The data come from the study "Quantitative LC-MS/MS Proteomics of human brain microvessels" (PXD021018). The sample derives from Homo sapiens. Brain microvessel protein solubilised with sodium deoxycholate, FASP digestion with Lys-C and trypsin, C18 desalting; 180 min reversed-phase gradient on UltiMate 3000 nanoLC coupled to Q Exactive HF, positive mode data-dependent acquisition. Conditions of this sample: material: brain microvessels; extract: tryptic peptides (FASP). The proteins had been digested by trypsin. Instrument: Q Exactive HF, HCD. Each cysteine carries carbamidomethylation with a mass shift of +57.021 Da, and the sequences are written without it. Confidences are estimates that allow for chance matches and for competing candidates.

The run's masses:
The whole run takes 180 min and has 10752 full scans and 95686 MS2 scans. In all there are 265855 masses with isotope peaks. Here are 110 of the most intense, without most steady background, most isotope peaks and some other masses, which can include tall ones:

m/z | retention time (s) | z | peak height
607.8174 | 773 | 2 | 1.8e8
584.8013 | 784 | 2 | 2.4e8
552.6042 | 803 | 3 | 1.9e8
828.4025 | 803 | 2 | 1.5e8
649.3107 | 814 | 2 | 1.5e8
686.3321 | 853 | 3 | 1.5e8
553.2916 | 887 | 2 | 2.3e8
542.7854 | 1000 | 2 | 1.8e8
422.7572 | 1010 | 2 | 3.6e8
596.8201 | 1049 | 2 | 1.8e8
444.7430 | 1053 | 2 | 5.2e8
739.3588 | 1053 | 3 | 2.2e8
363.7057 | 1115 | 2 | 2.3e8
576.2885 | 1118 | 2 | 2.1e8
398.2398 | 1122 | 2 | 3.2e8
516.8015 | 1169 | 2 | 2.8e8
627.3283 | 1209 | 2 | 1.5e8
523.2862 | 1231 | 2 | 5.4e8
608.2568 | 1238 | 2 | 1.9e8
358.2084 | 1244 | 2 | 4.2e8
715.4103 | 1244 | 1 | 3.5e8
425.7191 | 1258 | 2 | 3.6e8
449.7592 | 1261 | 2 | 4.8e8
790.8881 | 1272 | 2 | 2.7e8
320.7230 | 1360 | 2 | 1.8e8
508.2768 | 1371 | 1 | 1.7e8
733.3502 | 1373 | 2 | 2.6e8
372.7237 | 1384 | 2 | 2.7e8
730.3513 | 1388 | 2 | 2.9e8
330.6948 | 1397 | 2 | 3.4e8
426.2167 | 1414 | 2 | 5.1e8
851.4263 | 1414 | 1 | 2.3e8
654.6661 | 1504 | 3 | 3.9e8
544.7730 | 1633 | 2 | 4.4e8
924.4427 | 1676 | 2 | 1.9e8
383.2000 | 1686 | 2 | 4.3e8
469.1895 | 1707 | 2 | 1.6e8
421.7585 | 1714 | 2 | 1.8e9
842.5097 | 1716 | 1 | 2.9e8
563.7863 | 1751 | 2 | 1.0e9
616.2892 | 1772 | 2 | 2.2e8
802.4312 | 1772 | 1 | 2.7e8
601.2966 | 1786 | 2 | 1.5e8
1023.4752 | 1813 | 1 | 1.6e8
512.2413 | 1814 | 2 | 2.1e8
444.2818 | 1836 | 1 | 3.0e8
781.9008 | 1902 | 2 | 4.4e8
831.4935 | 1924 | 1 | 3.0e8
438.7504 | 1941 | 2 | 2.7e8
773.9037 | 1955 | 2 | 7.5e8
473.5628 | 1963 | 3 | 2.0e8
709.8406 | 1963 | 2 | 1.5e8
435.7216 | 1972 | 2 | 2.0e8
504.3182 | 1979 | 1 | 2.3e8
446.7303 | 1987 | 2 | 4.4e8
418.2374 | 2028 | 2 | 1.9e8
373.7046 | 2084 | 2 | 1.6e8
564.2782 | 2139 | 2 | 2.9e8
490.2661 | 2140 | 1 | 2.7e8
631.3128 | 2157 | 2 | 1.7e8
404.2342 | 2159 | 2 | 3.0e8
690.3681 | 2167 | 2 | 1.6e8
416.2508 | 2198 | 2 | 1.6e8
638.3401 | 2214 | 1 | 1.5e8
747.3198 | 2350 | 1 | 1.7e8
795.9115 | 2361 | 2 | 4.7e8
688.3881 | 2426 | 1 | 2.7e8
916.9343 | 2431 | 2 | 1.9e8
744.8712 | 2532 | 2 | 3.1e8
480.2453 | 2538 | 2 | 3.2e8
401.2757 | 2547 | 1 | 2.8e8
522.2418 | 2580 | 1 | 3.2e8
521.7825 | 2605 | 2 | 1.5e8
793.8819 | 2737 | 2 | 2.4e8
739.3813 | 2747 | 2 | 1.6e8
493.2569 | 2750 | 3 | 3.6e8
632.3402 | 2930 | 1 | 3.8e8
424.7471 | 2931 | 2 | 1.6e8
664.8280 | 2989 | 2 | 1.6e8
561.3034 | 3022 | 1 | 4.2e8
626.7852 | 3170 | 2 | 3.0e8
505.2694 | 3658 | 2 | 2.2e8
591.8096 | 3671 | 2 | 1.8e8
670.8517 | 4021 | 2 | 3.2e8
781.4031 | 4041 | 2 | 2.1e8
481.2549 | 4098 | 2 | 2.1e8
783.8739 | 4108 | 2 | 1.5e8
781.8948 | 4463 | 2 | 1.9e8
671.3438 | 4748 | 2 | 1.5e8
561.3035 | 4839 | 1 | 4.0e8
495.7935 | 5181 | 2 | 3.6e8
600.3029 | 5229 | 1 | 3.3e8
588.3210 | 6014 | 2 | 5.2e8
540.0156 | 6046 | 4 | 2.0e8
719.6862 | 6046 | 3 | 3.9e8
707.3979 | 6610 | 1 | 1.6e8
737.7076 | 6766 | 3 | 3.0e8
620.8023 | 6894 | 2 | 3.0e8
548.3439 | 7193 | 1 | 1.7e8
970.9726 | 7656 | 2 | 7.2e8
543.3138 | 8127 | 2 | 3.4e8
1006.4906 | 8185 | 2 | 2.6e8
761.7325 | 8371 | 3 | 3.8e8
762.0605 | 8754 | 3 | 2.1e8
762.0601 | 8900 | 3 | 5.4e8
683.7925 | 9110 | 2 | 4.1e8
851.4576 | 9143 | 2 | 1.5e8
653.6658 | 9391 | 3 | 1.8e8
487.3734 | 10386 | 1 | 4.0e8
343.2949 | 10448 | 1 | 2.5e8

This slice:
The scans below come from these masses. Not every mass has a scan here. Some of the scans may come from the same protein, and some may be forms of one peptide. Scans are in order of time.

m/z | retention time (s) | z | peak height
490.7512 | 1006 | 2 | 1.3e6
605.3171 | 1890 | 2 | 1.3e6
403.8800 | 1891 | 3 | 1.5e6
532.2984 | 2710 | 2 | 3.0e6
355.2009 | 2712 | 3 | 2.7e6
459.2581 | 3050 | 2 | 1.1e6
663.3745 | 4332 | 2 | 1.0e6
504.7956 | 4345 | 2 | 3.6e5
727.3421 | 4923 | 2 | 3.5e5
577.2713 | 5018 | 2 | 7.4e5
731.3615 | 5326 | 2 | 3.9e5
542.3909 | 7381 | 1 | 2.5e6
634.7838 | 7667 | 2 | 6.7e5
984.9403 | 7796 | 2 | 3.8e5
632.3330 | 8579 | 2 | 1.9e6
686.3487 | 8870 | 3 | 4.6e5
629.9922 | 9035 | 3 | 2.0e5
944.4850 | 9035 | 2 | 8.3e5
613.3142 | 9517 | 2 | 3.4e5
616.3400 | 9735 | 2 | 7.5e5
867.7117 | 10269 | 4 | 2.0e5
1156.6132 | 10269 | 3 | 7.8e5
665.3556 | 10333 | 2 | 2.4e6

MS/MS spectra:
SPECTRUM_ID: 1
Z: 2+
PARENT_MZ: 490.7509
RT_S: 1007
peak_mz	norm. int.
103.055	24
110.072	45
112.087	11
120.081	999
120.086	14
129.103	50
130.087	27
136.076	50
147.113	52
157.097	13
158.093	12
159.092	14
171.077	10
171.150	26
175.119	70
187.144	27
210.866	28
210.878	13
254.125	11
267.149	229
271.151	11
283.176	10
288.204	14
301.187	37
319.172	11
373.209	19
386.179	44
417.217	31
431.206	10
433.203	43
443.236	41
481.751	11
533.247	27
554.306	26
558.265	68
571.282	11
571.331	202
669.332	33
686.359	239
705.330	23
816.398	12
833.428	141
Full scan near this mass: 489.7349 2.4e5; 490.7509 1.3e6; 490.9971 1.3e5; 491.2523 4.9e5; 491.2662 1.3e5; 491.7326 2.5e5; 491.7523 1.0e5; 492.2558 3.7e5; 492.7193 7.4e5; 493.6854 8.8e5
Hits:
1. FFDNRPGK (99%)
Fragment annotation: imm. R-17 (112.087); imm. F (120.081); y1-18 (129.103); y1-17 (130.087); y1 (147.113); a2 (267.149); NR internal (271.151); y3-18 (283.176); y3 (301.187); DNR internal (386.179); y7^2 (417.217); prec-18^2 (481.751); FDNR internal (533.247); y5-17 (554.306); y5 (571.331); y6-17 (669.332); y6 (686.359); y7-17 (816.398); y7 (833.428)

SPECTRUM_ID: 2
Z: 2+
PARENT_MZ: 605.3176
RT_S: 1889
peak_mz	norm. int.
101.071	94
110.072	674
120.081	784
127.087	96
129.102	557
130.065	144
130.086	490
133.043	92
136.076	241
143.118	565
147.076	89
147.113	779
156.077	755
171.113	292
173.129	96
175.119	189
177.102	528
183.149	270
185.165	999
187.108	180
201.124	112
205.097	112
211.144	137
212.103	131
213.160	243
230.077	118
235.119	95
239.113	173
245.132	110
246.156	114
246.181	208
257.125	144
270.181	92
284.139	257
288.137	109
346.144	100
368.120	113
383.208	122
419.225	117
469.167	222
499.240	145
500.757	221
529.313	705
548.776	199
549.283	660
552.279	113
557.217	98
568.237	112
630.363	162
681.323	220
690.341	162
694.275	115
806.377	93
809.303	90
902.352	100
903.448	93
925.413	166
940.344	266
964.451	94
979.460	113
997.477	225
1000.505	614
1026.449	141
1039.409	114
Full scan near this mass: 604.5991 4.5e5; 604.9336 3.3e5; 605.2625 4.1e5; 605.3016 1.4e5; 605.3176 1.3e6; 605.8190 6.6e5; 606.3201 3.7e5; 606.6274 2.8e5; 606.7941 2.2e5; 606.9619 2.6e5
Hits:
1. IVDDHTPWVK (99%)
Fragment annotation: imm. H (110.072); y1-18 (129.102); y1-17 (130.086); y1 (147.113); a2 (185.165); b2 (213.160); y2 (246.181); DDH internal (368.120); PWV internal (383.208); DDHT internal (469.167); y8^2 (499.240); y4 (529.313); y9^2 (548.776); y5 (630.363); b6 (681.323); b8 (964.451); y8-18 (979.460); y8 (997.477)

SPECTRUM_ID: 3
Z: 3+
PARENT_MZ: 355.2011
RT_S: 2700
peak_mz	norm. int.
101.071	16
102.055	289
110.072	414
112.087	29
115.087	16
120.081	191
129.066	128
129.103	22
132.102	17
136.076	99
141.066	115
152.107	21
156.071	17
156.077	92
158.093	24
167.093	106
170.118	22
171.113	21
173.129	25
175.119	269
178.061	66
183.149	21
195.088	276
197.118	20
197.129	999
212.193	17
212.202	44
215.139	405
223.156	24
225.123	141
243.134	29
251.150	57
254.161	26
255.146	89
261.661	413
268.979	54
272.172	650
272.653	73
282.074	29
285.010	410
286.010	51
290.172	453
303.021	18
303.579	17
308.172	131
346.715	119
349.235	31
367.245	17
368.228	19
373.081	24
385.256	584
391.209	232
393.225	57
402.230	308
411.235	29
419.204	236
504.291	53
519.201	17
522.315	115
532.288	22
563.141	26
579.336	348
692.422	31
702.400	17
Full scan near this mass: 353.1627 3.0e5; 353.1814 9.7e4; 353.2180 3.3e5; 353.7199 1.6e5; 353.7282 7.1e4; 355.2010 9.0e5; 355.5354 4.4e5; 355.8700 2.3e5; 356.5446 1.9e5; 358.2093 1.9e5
Hits:
1. ELELGHLPR (99%)
Fragment annotation: a1 (102.055); imm. H (110.072); imm. R-17 (112.087); y1-17 (158.093); GH-28 internal (167.093); LG internal (171.113); y1 (175.119); GH internal (195.088); a2 (215.139); HL-28 internal (223.156); b2-18 (225.123); b2 (243.134); HL internal (251.150); y2-18 (254.161); y2-17 (255.146); y4^2 (261.661); y2 (272.172); y5^2 (290.172); LGH internal (308.172); y6^2 (346.715); y3-18 (367.245); y3-17 (368.228); y3 (385.256); y7-18^2 (402.230); y7^2 (411.235); y4 (522.315); y5 (579.336); y6 (692.422)

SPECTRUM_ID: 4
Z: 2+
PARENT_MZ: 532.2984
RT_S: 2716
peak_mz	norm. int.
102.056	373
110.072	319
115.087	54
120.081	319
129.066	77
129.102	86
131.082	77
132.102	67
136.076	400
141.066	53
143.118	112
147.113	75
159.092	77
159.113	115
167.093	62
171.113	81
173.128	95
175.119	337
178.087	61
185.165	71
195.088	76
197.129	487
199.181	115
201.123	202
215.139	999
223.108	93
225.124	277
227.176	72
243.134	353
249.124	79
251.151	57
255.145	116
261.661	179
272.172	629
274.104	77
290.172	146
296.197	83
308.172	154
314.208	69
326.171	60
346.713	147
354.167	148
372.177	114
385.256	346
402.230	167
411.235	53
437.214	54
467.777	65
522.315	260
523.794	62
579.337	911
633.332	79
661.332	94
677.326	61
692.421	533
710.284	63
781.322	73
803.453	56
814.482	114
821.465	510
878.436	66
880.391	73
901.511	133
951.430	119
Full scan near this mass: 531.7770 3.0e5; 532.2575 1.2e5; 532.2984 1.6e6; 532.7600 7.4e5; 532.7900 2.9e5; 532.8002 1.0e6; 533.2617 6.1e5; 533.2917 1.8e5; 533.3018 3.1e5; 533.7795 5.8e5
The same neutral mass as scan 3, at another charge and at about the same time. The peaks in common include that scan's y3, y4, y4^2, y5, y5^2, y6, y6^2 and y7^2.
Hits:
1. ELELGHLPR (99%)
Fragment annotation: a1 (102.056); imm. H (110.072); LG-28 internal (143.118); GH-28 internal (167.093); LG internal (171.113); y1 (175.119); GH internal (195.088); a2 (215.139); b2-18 (225.124); b2 (243.134); HL internal (251.151); y2-17 (255.145); y4^2 (261.661); y2 (272.172); y5^2 (290.172); LGH internal (308.172); y6^2 (346.713); b3-18 (354.167); b3 (372.177); y3 (385.256); y7-18^2 (402.230); y7^2 (411.235); ELGH internal (437.214); y8^2 (467.777); y4 (522.315); y5 (579.337); b6-18 (661.332); y6 (692.421); y7-18 (803.453); y7 (821.465)

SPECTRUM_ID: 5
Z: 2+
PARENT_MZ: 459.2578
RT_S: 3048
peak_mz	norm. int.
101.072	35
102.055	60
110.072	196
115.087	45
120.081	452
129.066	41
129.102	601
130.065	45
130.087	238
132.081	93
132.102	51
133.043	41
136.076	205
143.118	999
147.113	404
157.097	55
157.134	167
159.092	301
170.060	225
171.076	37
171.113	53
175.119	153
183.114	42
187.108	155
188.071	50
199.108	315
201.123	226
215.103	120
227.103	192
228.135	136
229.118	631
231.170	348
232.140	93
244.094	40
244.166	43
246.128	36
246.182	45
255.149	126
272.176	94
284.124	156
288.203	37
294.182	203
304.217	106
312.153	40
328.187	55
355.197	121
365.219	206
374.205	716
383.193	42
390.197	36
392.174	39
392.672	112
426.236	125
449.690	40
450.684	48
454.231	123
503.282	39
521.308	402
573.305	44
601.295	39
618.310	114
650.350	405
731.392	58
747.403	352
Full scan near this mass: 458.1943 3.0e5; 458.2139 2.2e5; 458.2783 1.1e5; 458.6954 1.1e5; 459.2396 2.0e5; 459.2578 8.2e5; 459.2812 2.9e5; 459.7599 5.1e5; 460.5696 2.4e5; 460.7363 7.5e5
Hits:
1. GLPEGVAFK (99%)
Fragment annotation: imm. E (102.055); imm. F (120.081); y1-18 (129.102); y1-17 (130.087); a2 (143.118); y1 (147.113); GV internal (157.097); b2 (171.113); PE-28 internal (199.108); PE internal (227.103); GVA internal (228.135); PEG internal (284.124); y2 (294.182); y3 (365.219); y7^2 (374.205); PEGV internal (383.193); a5 (426.236); b5 (454.231); y5 (521.308); PEGVAF internal (601.295); y6 (650.350); y7 (747.403)

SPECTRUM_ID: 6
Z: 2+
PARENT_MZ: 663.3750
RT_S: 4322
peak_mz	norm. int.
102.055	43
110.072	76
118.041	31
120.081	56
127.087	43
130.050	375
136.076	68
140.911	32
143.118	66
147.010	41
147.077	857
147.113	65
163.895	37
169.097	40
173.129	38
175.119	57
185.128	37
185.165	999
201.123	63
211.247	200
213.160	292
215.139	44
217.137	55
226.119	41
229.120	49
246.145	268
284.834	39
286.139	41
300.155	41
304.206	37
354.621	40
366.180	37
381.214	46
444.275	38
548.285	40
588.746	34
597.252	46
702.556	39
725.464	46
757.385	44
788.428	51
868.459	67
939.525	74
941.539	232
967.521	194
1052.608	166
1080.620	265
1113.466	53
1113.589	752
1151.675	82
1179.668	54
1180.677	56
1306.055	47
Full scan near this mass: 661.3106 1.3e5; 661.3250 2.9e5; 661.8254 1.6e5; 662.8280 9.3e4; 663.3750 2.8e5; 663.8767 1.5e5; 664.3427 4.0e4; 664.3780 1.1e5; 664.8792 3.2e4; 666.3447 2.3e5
Hits:
1. VLGDSERPLLVQ (99%)
Fragment annotation: imm. E (102.055); y1-17 (130.050); y1 (147.077); a2 (185.165); b2 (213.160); y2-17 (229.120); y2 (246.145); LGD internal (286.139); y6 (725.464); b7 (757.385); a9 (939.525); y8 (941.539); b9 (967.521); y10 (1113.589); a11 (1151.675); b11 (1179.668); b11 iso1 (1180.677)

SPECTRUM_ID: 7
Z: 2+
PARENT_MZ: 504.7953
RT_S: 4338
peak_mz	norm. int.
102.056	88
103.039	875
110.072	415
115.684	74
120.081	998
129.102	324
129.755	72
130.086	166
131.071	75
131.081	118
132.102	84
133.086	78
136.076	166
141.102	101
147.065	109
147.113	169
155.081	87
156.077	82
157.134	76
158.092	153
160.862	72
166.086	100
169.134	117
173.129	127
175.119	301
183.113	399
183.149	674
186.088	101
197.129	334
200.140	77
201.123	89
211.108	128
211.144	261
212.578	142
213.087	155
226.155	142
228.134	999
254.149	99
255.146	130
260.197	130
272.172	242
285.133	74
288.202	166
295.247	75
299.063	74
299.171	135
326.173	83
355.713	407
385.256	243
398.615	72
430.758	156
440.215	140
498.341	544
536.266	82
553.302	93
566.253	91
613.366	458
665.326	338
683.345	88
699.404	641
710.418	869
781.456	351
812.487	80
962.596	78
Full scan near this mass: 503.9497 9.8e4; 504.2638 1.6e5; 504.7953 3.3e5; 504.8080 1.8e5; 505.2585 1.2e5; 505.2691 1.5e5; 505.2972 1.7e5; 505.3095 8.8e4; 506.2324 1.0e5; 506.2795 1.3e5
Hits:
1. LNAPDILPR (99%)
Fragment annotation: y1-17 (158.092); y1 (175.119); a2 (200.140); b2-17 (211.108); b2 (228.134); y2-17 (255.146); y2 (272.172); b3 (299.171); PDI internal (326.173); y6^2 (355.713); y3 (385.256); y4 (498.341); y5 (613.366); y6 (710.418); y7 (781.456)

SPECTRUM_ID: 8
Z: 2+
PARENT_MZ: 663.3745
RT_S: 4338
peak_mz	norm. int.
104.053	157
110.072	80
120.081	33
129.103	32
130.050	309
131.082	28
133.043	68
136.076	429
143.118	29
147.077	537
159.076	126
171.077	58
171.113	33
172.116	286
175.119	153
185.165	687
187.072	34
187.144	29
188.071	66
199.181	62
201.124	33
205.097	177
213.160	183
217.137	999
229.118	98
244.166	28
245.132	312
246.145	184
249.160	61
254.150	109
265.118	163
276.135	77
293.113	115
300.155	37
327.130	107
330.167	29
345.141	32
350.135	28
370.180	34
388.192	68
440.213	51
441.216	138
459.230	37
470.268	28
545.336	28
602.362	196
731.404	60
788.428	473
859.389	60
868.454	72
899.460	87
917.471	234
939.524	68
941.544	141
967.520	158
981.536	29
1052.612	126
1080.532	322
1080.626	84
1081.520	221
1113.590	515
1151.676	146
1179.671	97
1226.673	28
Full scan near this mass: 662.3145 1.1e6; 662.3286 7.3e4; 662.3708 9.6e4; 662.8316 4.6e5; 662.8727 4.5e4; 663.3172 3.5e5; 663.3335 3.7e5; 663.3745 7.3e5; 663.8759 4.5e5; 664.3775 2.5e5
Same precursor as scan 6 and at about the same time. The peaks in common include that scan's b2, b9, b11, y1, y2, y8 and y10.
Hits:
1. VLGDSERPLLVQ (99%)
Fragment annotation: y1-17 (130.050); y1 (147.077); a2 (185.165); b2 (213.160); y2-17 (229.118); y2 (246.145); a9 (939.524); y8 (941.544); b9 (967.520); y10 (1113.590); a11 (1151.676); b11 (1179.671); y11 (1226.673)

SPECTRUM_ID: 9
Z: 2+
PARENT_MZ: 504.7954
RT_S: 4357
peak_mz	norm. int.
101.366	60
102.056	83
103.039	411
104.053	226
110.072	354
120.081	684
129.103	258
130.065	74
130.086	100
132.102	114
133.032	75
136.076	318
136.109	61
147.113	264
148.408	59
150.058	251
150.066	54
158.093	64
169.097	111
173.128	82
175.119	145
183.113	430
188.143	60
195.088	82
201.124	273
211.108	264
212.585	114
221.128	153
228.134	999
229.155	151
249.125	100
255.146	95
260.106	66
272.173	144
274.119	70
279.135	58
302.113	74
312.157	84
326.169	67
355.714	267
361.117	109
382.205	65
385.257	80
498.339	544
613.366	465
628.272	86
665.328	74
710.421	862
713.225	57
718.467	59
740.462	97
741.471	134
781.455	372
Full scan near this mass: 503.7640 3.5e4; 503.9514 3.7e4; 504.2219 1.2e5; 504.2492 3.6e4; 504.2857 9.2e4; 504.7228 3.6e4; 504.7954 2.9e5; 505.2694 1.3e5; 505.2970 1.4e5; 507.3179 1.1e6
Same precursor as scan 7 and at about the same time. The peaks in common include scan 7's y1, y2, y3, y4, y5, y6, y6^2 and y7.
Hits:
1. LNAPDILPR (99%)
Fragment annotation: y1-17 (158.093); AP internal (169.097); y1 (175.119); b2-17 (211.108); b2 (228.134); y2-17 (255.146); y2 (272.173); PDI internal (326.169); y6^2 (355.714); y3 (385.257); y4 (498.339); y5 (613.366); y6 (710.421); y7 (781.455)

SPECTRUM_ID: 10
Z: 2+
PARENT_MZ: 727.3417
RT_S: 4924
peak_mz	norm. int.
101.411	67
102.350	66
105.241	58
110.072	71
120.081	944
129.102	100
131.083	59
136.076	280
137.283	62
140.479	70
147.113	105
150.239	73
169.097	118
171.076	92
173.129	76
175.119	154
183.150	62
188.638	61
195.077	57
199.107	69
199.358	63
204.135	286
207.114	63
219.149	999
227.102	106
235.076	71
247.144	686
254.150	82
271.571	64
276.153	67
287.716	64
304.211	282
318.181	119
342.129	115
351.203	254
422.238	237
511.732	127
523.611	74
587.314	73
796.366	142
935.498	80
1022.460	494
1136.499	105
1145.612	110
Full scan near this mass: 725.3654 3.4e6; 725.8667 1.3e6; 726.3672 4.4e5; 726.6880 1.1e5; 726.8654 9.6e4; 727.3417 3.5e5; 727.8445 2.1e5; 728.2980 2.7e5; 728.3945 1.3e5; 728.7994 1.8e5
Hits:
1. VFANPEDCVAFGK (99%)
Fragment annotation: imm. F (120.081); y1-18 (129.102); y1 (147.113); PE-28 internal (199.107); y2 (204.135); a2 (219.149); PE internal (227.102); b2 (247.144); b3 (318.181); PED internal (342.129); y3 (351.203); y4 (422.238); y9^2 (511.732); y7 (796.366); y9 (1022.460); y10 (1136.499)

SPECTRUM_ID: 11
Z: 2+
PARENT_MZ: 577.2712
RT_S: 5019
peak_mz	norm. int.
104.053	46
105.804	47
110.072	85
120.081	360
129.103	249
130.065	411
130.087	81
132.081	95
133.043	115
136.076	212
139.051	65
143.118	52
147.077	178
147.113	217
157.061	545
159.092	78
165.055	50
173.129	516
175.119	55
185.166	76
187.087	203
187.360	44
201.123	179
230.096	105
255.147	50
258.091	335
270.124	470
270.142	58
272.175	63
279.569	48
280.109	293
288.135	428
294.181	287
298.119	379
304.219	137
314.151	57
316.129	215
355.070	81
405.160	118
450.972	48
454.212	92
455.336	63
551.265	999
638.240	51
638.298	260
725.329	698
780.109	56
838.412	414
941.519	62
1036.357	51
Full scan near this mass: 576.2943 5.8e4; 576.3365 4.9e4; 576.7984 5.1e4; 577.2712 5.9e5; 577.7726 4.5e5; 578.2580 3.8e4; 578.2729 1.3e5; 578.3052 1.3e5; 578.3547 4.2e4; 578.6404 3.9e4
Hits:
1. EWLSSPCFK (99%)
Fragment annotation: imm. F (120.081); y1-18 (129.103); y1-17 (130.087); imm. C(cam) (133.043); y1 (147.113); imm. W (159.092); LS-28 internal (173.129); LS internal (201.123); PC-28 internal (230.096); PC internal (258.091); a2 (288.135); y2 (294.181); b2-18 (298.119); b2 (316.129); PCF internal (405.160); y3 (454.212); y4 (551.265); y5 (638.298); y6 (725.329); y7 (838.412)

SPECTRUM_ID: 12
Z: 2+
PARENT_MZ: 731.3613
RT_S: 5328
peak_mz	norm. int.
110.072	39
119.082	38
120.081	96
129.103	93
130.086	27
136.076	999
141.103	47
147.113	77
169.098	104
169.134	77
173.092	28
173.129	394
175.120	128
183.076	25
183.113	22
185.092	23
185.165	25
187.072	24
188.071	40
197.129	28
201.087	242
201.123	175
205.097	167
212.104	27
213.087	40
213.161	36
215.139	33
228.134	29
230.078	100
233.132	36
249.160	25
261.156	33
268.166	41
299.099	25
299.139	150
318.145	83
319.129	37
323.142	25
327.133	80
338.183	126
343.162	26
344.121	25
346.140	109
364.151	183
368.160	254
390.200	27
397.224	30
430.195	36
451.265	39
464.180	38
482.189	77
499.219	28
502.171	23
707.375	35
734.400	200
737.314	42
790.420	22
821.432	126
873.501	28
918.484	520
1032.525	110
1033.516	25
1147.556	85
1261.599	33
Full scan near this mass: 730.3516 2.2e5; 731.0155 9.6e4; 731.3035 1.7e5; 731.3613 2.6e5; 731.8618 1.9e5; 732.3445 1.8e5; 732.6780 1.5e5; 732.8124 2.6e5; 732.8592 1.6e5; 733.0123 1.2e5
Hits:
1. SLNDNPSPWIYR (99%)
Fragment annotation: imm. Y (136.076); a2 (173.129); y1 (175.120); b2-18 (183.113); PS internal (185.092); b2 (201.123); NP internal (212.104); LN internal (228.134); ND internal (230.078); DNP internal (327.133); y2 (338.183); LND internal (343.162); NDN internal (344.121); PWI internal (397.224); b4 (430.195); y3 (451.265); y5 (734.400); y6 (821.432); y7 (918.484); y8 (1032.525); y9 (1147.556); y10 (1261.599)

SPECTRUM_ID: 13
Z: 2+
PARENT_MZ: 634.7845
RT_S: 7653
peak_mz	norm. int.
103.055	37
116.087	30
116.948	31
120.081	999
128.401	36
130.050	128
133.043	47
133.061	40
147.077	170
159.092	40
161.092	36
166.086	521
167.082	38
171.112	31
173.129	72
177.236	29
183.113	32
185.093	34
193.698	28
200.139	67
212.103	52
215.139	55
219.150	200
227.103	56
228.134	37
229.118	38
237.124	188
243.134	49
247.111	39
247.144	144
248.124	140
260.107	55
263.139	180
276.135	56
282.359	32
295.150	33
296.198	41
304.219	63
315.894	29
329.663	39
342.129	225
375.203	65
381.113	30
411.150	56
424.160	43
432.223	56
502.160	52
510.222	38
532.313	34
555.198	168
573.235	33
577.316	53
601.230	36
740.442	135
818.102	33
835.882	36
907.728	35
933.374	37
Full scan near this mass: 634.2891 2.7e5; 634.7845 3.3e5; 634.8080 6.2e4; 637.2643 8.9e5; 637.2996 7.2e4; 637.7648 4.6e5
Against scan 10, the neutral mass is about 185.11 Da lighter. Shared peaks include that scan's b2. Moved by the same mass: that scan's y3 to 166.086 (y1 here), y4 to 237.124 (y2 here).
Hits:
1. VFANPEDCVAF (99%)
Fragment annotation: imm. F (120.081); imm. C(cam) (133.043); y1 (166.086); VA internal (171.112); NP internal (212.103); a2 (219.150); PE internal (227.103); y2 (237.124); b2 (247.144); CV internal (260.107); PED internal (342.129); b4 (432.223); PEDC internal (502.160); PEDCV internal (601.230); b8 (933.374)

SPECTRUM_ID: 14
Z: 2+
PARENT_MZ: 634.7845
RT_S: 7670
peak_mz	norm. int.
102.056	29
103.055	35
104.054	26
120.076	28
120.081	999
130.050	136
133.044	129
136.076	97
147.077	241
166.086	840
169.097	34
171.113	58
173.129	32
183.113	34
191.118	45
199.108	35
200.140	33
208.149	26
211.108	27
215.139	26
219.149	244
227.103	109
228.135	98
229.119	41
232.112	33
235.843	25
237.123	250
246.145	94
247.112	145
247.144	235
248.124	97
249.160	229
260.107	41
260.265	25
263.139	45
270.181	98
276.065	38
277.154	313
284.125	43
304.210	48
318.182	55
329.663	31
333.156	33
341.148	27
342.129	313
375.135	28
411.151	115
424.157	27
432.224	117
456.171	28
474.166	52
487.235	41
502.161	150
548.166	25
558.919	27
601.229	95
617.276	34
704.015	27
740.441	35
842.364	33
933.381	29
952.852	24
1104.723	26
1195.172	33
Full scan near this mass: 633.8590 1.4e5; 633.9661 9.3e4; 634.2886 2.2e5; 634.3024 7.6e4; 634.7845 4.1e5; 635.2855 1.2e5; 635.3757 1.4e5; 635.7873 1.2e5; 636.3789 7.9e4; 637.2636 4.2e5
Same precursor as scan 13 and at about the same time. Shared peaks include that scan's b2, b4, b8, y1 and y2.
Hits:
1. VFANPEDCVAF (99%)
Fragment annotation: imm. E (102.056); imm. F (120.081); imm. C(cam) (133.044); y1 (166.086); VA internal (171.113); PE-28 internal (199.108); a2 (219.149); PE internal (227.103); CV-28 internal (232.112); y2 (237.123); b2 (247.144); CV internal (260.107); DC internal (276.065); b3 (318.182); FAN internal (333.156); NPE internal (341.148); PED internal (342.129); DCV internal (375.135); b4 (432.224); NPED internal (456.171); PEDC internal (502.161); PEDCV internal (601.229); b8 (933.381)

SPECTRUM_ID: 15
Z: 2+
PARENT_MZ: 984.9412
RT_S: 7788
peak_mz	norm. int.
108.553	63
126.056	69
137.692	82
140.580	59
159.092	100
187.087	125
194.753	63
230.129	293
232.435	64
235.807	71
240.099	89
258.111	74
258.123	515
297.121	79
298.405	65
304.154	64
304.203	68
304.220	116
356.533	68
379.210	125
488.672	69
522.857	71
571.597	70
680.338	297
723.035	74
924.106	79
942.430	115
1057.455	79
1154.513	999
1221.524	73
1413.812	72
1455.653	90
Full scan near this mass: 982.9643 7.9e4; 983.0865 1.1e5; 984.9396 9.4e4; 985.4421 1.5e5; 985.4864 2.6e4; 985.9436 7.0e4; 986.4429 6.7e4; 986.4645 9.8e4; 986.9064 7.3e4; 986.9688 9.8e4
Hits:
1. AWEQGSGVPDFDTAEGFR (90%)
Fragment annotation: imm. W (159.092); a2 (230.129); b2 (258.123); y3 (379.210); y6 (680.338); y8 (942.430); y9 (1057.455); y10 (1154.513)

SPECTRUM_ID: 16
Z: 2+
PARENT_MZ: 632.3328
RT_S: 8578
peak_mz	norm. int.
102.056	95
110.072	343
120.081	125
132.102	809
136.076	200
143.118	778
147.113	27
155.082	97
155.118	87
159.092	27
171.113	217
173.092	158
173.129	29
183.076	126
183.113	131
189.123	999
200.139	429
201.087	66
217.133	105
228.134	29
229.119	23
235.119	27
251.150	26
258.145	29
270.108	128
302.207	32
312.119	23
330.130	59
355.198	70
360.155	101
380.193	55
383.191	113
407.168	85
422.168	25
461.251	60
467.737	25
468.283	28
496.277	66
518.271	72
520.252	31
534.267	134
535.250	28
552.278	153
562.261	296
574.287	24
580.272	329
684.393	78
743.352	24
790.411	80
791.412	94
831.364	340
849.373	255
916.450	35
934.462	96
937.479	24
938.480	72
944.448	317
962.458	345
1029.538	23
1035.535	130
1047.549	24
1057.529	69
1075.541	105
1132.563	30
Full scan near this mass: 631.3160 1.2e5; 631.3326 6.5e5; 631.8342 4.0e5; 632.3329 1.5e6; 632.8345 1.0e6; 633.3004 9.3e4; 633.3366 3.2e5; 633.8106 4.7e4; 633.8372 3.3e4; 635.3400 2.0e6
Hits:
1. EAELHPGDLLGL (99%)
Fragment annotation: a1 (102.056); imm. H (110.072); y1 (132.102); PG internal (155.082); y2-18 (171.113); a2 (173.092); b2-18 (183.076); y2 (189.123); b2 (201.087); DL internal (229.119); HP internal (235.119); LH internal (251.150); PGD internal (270.108); y3 (302.207); b3-18 (312.119); b3 (330.130); ELH internal (380.193); PGDL internal (383.191); HPGD internal (407.168); PGDLL internal (496.277); a5 (552.278); b5-18 (562.261); b5 (580.272); y7 (684.393); b8-18 (831.364); b8 (849.373); a9 (934.462); b9-18 (944.448); b9 (962.458); a10 (1047.549); b10-18 (1057.529); b10 (1075.541); b11 (1132.563)

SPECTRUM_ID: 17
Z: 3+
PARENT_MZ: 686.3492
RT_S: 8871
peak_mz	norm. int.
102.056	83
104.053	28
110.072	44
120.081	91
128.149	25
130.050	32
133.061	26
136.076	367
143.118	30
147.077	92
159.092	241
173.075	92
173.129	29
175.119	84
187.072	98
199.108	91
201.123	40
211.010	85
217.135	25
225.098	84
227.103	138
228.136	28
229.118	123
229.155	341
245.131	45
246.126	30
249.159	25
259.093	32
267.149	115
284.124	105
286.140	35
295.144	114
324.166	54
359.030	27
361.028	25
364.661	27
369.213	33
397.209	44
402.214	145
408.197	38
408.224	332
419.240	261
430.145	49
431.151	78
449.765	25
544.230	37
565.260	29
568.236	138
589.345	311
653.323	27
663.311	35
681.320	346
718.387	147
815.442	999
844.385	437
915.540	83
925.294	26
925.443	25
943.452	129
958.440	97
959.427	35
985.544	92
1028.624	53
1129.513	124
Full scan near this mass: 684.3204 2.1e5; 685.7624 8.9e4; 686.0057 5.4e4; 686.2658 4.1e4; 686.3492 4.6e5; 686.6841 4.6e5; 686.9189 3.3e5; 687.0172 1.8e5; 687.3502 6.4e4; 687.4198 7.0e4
Hits:
1. SHVEDLYVEGLPEGIPFR (99%)
Fragment annotation: imm. E (102.056); imm. H (110.072); imm. F (120.081); imm. Y (136.076); y1 (175.119); EG internal (187.072); PE-28 internal (199.108); VE-28 internal (201.123); b2 (225.098); PE internal (227.103); VE internal (229.118); PEG internal (284.124); VEG internal (286.140); b3 (324.166); EGLP internal (397.209); y3-17 (402.214); y7^2 (408.224); y3 (419.240); b10^2 (565.260); b5 (568.236); y5 (589.345); a6 (653.323); b6-18 (663.311); b6 (681.320); y6 (718.387); y7 (815.442); b7 (844.385); b8-18 (925.443); b8 (943.452); y9 (985.544); b10 (1129.513)

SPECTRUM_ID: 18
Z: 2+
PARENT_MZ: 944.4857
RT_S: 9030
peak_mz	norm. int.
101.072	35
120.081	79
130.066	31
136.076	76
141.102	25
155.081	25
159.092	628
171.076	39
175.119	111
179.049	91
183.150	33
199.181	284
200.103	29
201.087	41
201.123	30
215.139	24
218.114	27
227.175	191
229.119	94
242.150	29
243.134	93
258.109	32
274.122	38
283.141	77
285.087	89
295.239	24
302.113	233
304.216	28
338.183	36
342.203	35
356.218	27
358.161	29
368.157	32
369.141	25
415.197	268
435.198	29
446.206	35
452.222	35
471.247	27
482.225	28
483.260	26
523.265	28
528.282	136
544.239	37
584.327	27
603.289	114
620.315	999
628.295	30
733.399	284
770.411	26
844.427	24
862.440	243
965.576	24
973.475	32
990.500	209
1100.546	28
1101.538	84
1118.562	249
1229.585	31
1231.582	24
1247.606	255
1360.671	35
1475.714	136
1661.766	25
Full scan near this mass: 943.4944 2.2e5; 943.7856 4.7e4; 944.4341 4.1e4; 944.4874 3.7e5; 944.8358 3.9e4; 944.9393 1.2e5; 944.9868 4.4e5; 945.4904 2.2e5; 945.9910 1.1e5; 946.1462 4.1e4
Hits:
1. LLWDLEQQELPANYR (99%)
Fragment annotation: imm. Q (101.072); imm. Y (136.076); imm. W (159.092); y1 (175.119); a2 (199.181); DL-28 internal (201.123); LE-28 internal (215.139); b2 (227.175); DL internal (229.119); LE internal (243.134); EQ internal (258.109); PAN internal (283.141); WD internal (302.113); y2 (338.183); DLE internal (358.161); LWD internal (415.197); y3-17 (435.198); PANY internal (446.206); y3 (452.222); y4 (523.265); b4 (528.282); WDLE internal (544.239); y5-17 (603.289); y5 (620.315); y6 (733.399); b6 (770.411); y7-18 (844.427); y7 (862.440); y8-17 (973.475); y8 (990.500); y9-18 (1100.546); y9-17 (1101.538); y9 (1118.562); y10-18 (1229.585); y10 (1247.606); y11 (1360.671); y12 (1475.714)

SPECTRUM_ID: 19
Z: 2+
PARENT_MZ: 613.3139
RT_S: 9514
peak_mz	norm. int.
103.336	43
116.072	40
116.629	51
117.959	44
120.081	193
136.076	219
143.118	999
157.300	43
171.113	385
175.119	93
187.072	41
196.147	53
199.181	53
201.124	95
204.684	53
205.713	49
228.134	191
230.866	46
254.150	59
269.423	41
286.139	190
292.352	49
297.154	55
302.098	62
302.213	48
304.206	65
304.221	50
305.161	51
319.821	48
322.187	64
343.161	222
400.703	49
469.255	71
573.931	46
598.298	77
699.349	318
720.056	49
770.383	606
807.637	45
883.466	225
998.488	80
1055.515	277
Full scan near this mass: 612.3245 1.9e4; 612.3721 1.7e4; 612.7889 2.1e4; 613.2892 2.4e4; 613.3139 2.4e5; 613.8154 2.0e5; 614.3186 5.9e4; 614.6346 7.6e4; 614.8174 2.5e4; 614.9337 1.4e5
Hits:
1. GLGDIATEFFR (99%)
Fragment annotation: imm. F (120.081); a2 (143.118); b2 (171.113); y1 (175.119); b3 (228.134); LGD internal (286.139); y2-17 (305.161); y2 (322.187); b4 (343.161); y3 (469.255); y4 (598.298); y5 (699.349); y6 (770.383); y7 (883.466); y8 (998.488); y9 (1055.515)

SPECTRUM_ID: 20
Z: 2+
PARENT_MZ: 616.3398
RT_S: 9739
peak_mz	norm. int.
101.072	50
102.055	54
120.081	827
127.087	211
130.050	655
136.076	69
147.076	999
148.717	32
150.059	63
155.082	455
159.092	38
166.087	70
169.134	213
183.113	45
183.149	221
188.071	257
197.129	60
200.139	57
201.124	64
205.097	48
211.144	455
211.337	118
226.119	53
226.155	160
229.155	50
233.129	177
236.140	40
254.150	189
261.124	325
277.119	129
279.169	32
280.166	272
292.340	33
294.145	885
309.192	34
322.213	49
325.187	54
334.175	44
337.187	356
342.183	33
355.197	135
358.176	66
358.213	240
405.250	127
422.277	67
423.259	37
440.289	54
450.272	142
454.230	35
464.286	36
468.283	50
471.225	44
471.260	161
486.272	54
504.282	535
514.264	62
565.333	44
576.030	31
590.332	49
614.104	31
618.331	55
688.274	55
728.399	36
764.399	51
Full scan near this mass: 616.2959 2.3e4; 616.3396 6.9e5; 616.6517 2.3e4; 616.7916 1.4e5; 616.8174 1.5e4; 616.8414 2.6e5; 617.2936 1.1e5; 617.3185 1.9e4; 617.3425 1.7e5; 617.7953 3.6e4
Hits:
1. GPVTIPYPLFQ (99%)
Fragment annotation: imm. Q (101.072); imm. F (120.081); a2 (127.087); y1-17 (130.050); imm. Y (136.076); y1 (147.076); b2 (155.082); PV-28 internal (169.134); VT-18 internal (183.113); IP-28 internal (183.149); PV internal (197.129); VT internal (201.124); IP internal (211.144); a3 (226.155); PY-28 internal (233.129); b3-18 (236.140); b3 (254.150); PY internal (261.124); y2-17 (277.119); y2 (294.145); b4-18 (337.187); b4 (355.197); PYP internal (358.176); PLF internal (358.213); a5 (440.289); b5-18 (450.272); b5 (468.283); IPYP internal (471.260); y4-18 (486.272); y4 (504.282); b6 (565.333); PYPLF internal (618.331); b7 (728.399); y6 (764.399)

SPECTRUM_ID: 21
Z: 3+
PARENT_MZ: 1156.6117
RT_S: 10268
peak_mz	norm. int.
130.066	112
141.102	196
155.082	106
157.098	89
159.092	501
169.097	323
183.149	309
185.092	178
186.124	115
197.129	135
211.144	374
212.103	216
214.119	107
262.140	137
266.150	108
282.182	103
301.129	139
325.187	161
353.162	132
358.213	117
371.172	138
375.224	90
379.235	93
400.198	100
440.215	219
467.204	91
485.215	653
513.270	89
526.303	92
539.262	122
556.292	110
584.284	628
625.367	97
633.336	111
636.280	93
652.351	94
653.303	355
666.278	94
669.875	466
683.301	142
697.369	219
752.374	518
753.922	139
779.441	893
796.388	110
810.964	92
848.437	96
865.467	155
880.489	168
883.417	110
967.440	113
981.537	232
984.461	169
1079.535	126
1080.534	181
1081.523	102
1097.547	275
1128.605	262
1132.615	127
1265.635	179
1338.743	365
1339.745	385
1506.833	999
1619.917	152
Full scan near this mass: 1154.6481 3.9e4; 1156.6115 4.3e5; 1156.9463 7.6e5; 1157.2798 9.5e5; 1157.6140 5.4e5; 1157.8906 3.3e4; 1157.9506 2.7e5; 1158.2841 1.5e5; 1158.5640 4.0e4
Hits:
1. LTSPNLDNELPAPSWNVLPAPLFTTPGHLLDK (90%)
Fragment annotation: PA-28 internal (141.102); PG internal (155.082); SP-28 internal (157.098); imm. W (159.092); PA internal (169.097); LP-28 internal (183.149); SP internal (185.092); NV-28 internal (186.124); b2-18 (197.129); LP internal (211.144); PN internal (212.103); NV internal (214.119); y2 (262.140); PAP internal (266.150); LPA internal (282.182); WN internal (301.129); PNL internal (325.187); PSW-18 internal (353.162); PLF internal (358.213); PSW internal (371.172); y3 (375.224); LPAP internal (379.235); WNV internal (400.198); PNLD internal (440.215); PSWN internal (485.215); b5 (513.270); PAPLF internal (526.303); PAPSW internal (539.262); y10-17^2 (556.292); PSWNV internal (584.284); y5 (625.367); PGHLLD internal (633.336); PAPSWN internal (653.303); y12^2 (669.875); PNLDNE internal (683.301); PSWNVL internal (697.369); y14^2 (753.922); y7 (779.441); y8 (880.489); b9-17 (967.440); y9 (981.537); b9 (984.461); b10-18 (1079.535); b10 (1097.547); y10 (1128.605); b12 (1265.635); y12 (1338.743); y12 iso1 (1339.745); y14 (1506.833); y15 (1619.917)

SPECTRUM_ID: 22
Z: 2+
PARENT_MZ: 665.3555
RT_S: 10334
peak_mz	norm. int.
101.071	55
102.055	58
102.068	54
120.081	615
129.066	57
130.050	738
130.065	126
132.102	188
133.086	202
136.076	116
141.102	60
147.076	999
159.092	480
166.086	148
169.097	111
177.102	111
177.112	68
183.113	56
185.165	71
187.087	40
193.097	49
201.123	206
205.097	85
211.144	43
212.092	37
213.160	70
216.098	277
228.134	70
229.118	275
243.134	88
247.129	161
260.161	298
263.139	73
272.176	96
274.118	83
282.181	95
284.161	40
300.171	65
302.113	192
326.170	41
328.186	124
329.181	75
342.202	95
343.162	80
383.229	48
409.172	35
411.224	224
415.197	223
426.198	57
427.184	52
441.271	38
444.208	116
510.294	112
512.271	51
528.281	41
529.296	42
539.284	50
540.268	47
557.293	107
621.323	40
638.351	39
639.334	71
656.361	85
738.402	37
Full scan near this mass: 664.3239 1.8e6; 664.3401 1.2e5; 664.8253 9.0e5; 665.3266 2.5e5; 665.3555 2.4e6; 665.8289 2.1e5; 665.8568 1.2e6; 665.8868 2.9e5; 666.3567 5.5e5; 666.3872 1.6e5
Hits:
1. TNLDLVLDWLQ (99%)
Fragment annotation: imm. Q (101.071); y1-18 (129.066); y1-17 (130.050); y1 (147.076); imm. W (159.092); LV-28 internal (185.165); LD-28 internal (201.123); LV internal (213.160); b2 (216.098); NL internal (228.134); LD internal (229.118); y2-17 (243.134); y2 (260.161); WL-28 internal (272.176); DW-28 internal (274.118); WL internal (300.171); DW internal (302.113); DLV internal (328.186); b3 (329.181); LDL internal (342.202); NLD internal (343.162); LDW internal (415.197); b4-18 (426.198); b4-17 (427.184); LDLV internal (441.271); b4 (444.208); LDWL internal (528.281); a5 (529.296); b5-18 (539.284); b5-17 (540.268); b5 (557.293); b6-18 (638.351); b6-17 (639.334); b6 (656.361)

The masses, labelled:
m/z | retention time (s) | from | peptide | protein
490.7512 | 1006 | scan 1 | FFDNRPGK | OAS2
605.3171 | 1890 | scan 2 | IVDDHTPWVK | CLPTM1
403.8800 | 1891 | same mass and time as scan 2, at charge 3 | IVDDHTPWVK | CLPTM1
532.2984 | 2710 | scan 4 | ELELGHLPR | RASIP1
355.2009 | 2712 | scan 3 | ELELGHLPR | RASIP1
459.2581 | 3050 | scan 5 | GLPEGVAFK | GTF2I
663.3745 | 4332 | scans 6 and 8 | VLGDSERPLLVQ | RASIP1
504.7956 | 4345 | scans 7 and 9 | LNAPDILPR | RASIP1
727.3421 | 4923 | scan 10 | VFANPEDCVAFGK | MGST1
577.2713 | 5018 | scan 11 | EWLSSPCFK | OAS2
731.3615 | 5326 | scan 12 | SLNDNPSPWIYR | OAS2
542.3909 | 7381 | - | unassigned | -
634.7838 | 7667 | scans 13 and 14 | VFANPEDCVAF | MGST1
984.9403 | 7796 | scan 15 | AWEQGSGVPDFDTAEGFR | OAS2
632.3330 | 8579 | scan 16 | EAELHPGDLLGL | RASIP1
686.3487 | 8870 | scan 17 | SHVEDLYVEGLPEGIPFR | GTF2I
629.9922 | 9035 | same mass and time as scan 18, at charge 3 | LLWDLEQQELPANYR | RASIP1
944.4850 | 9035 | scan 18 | LLWDLEQQELPANYR | RASIP1
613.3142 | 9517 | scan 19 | GLGDIATEFFR | RASIP1
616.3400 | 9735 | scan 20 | GPVTIPYPLFQ | GTF2I
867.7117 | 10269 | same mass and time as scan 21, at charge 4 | LTSPNLDNELPAPSWNVLPAPLFTTPGHLLDK | OAS2
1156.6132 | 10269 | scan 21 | LTSPNLDNELPAPSWNVLPAPLFTTPGHLLDK | OAS2
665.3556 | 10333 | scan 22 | TNLDLVLDWLQ | RASIP1

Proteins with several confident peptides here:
- Scans 1, 11, 12, 15 and 21: 5 peptides of 2'-5'-oligoadenylate synthase 2 (OAS2, P29728). These scans cover residues 150-161, 188-195, 319-350, 576-593 and 662-670 of its 719 residues.
- Scans 3, 4, 6, 7, 8, 9, 16, 18, 19 and 22: 7 peptides of Ras-interacting protein 1 (RASIP1, Q5U651). These scans cover residues 228-239, 428-436, 468-479, 589-597, 807-817, 820-830 and 940-954 of its 963 residues.
- Scans 5, 17 and 20: 3 peptides of General transcription factor II-I (GTF2I, P78347). These scans cover residues 152-160 and 381-409 of its 998 residues.
- Scans 10, 13 and 14: 2 peptides of Microsomal glutathione S-transferase 1 (MGST1, P10620). These scans cover residues 43-55 of its 155 residues.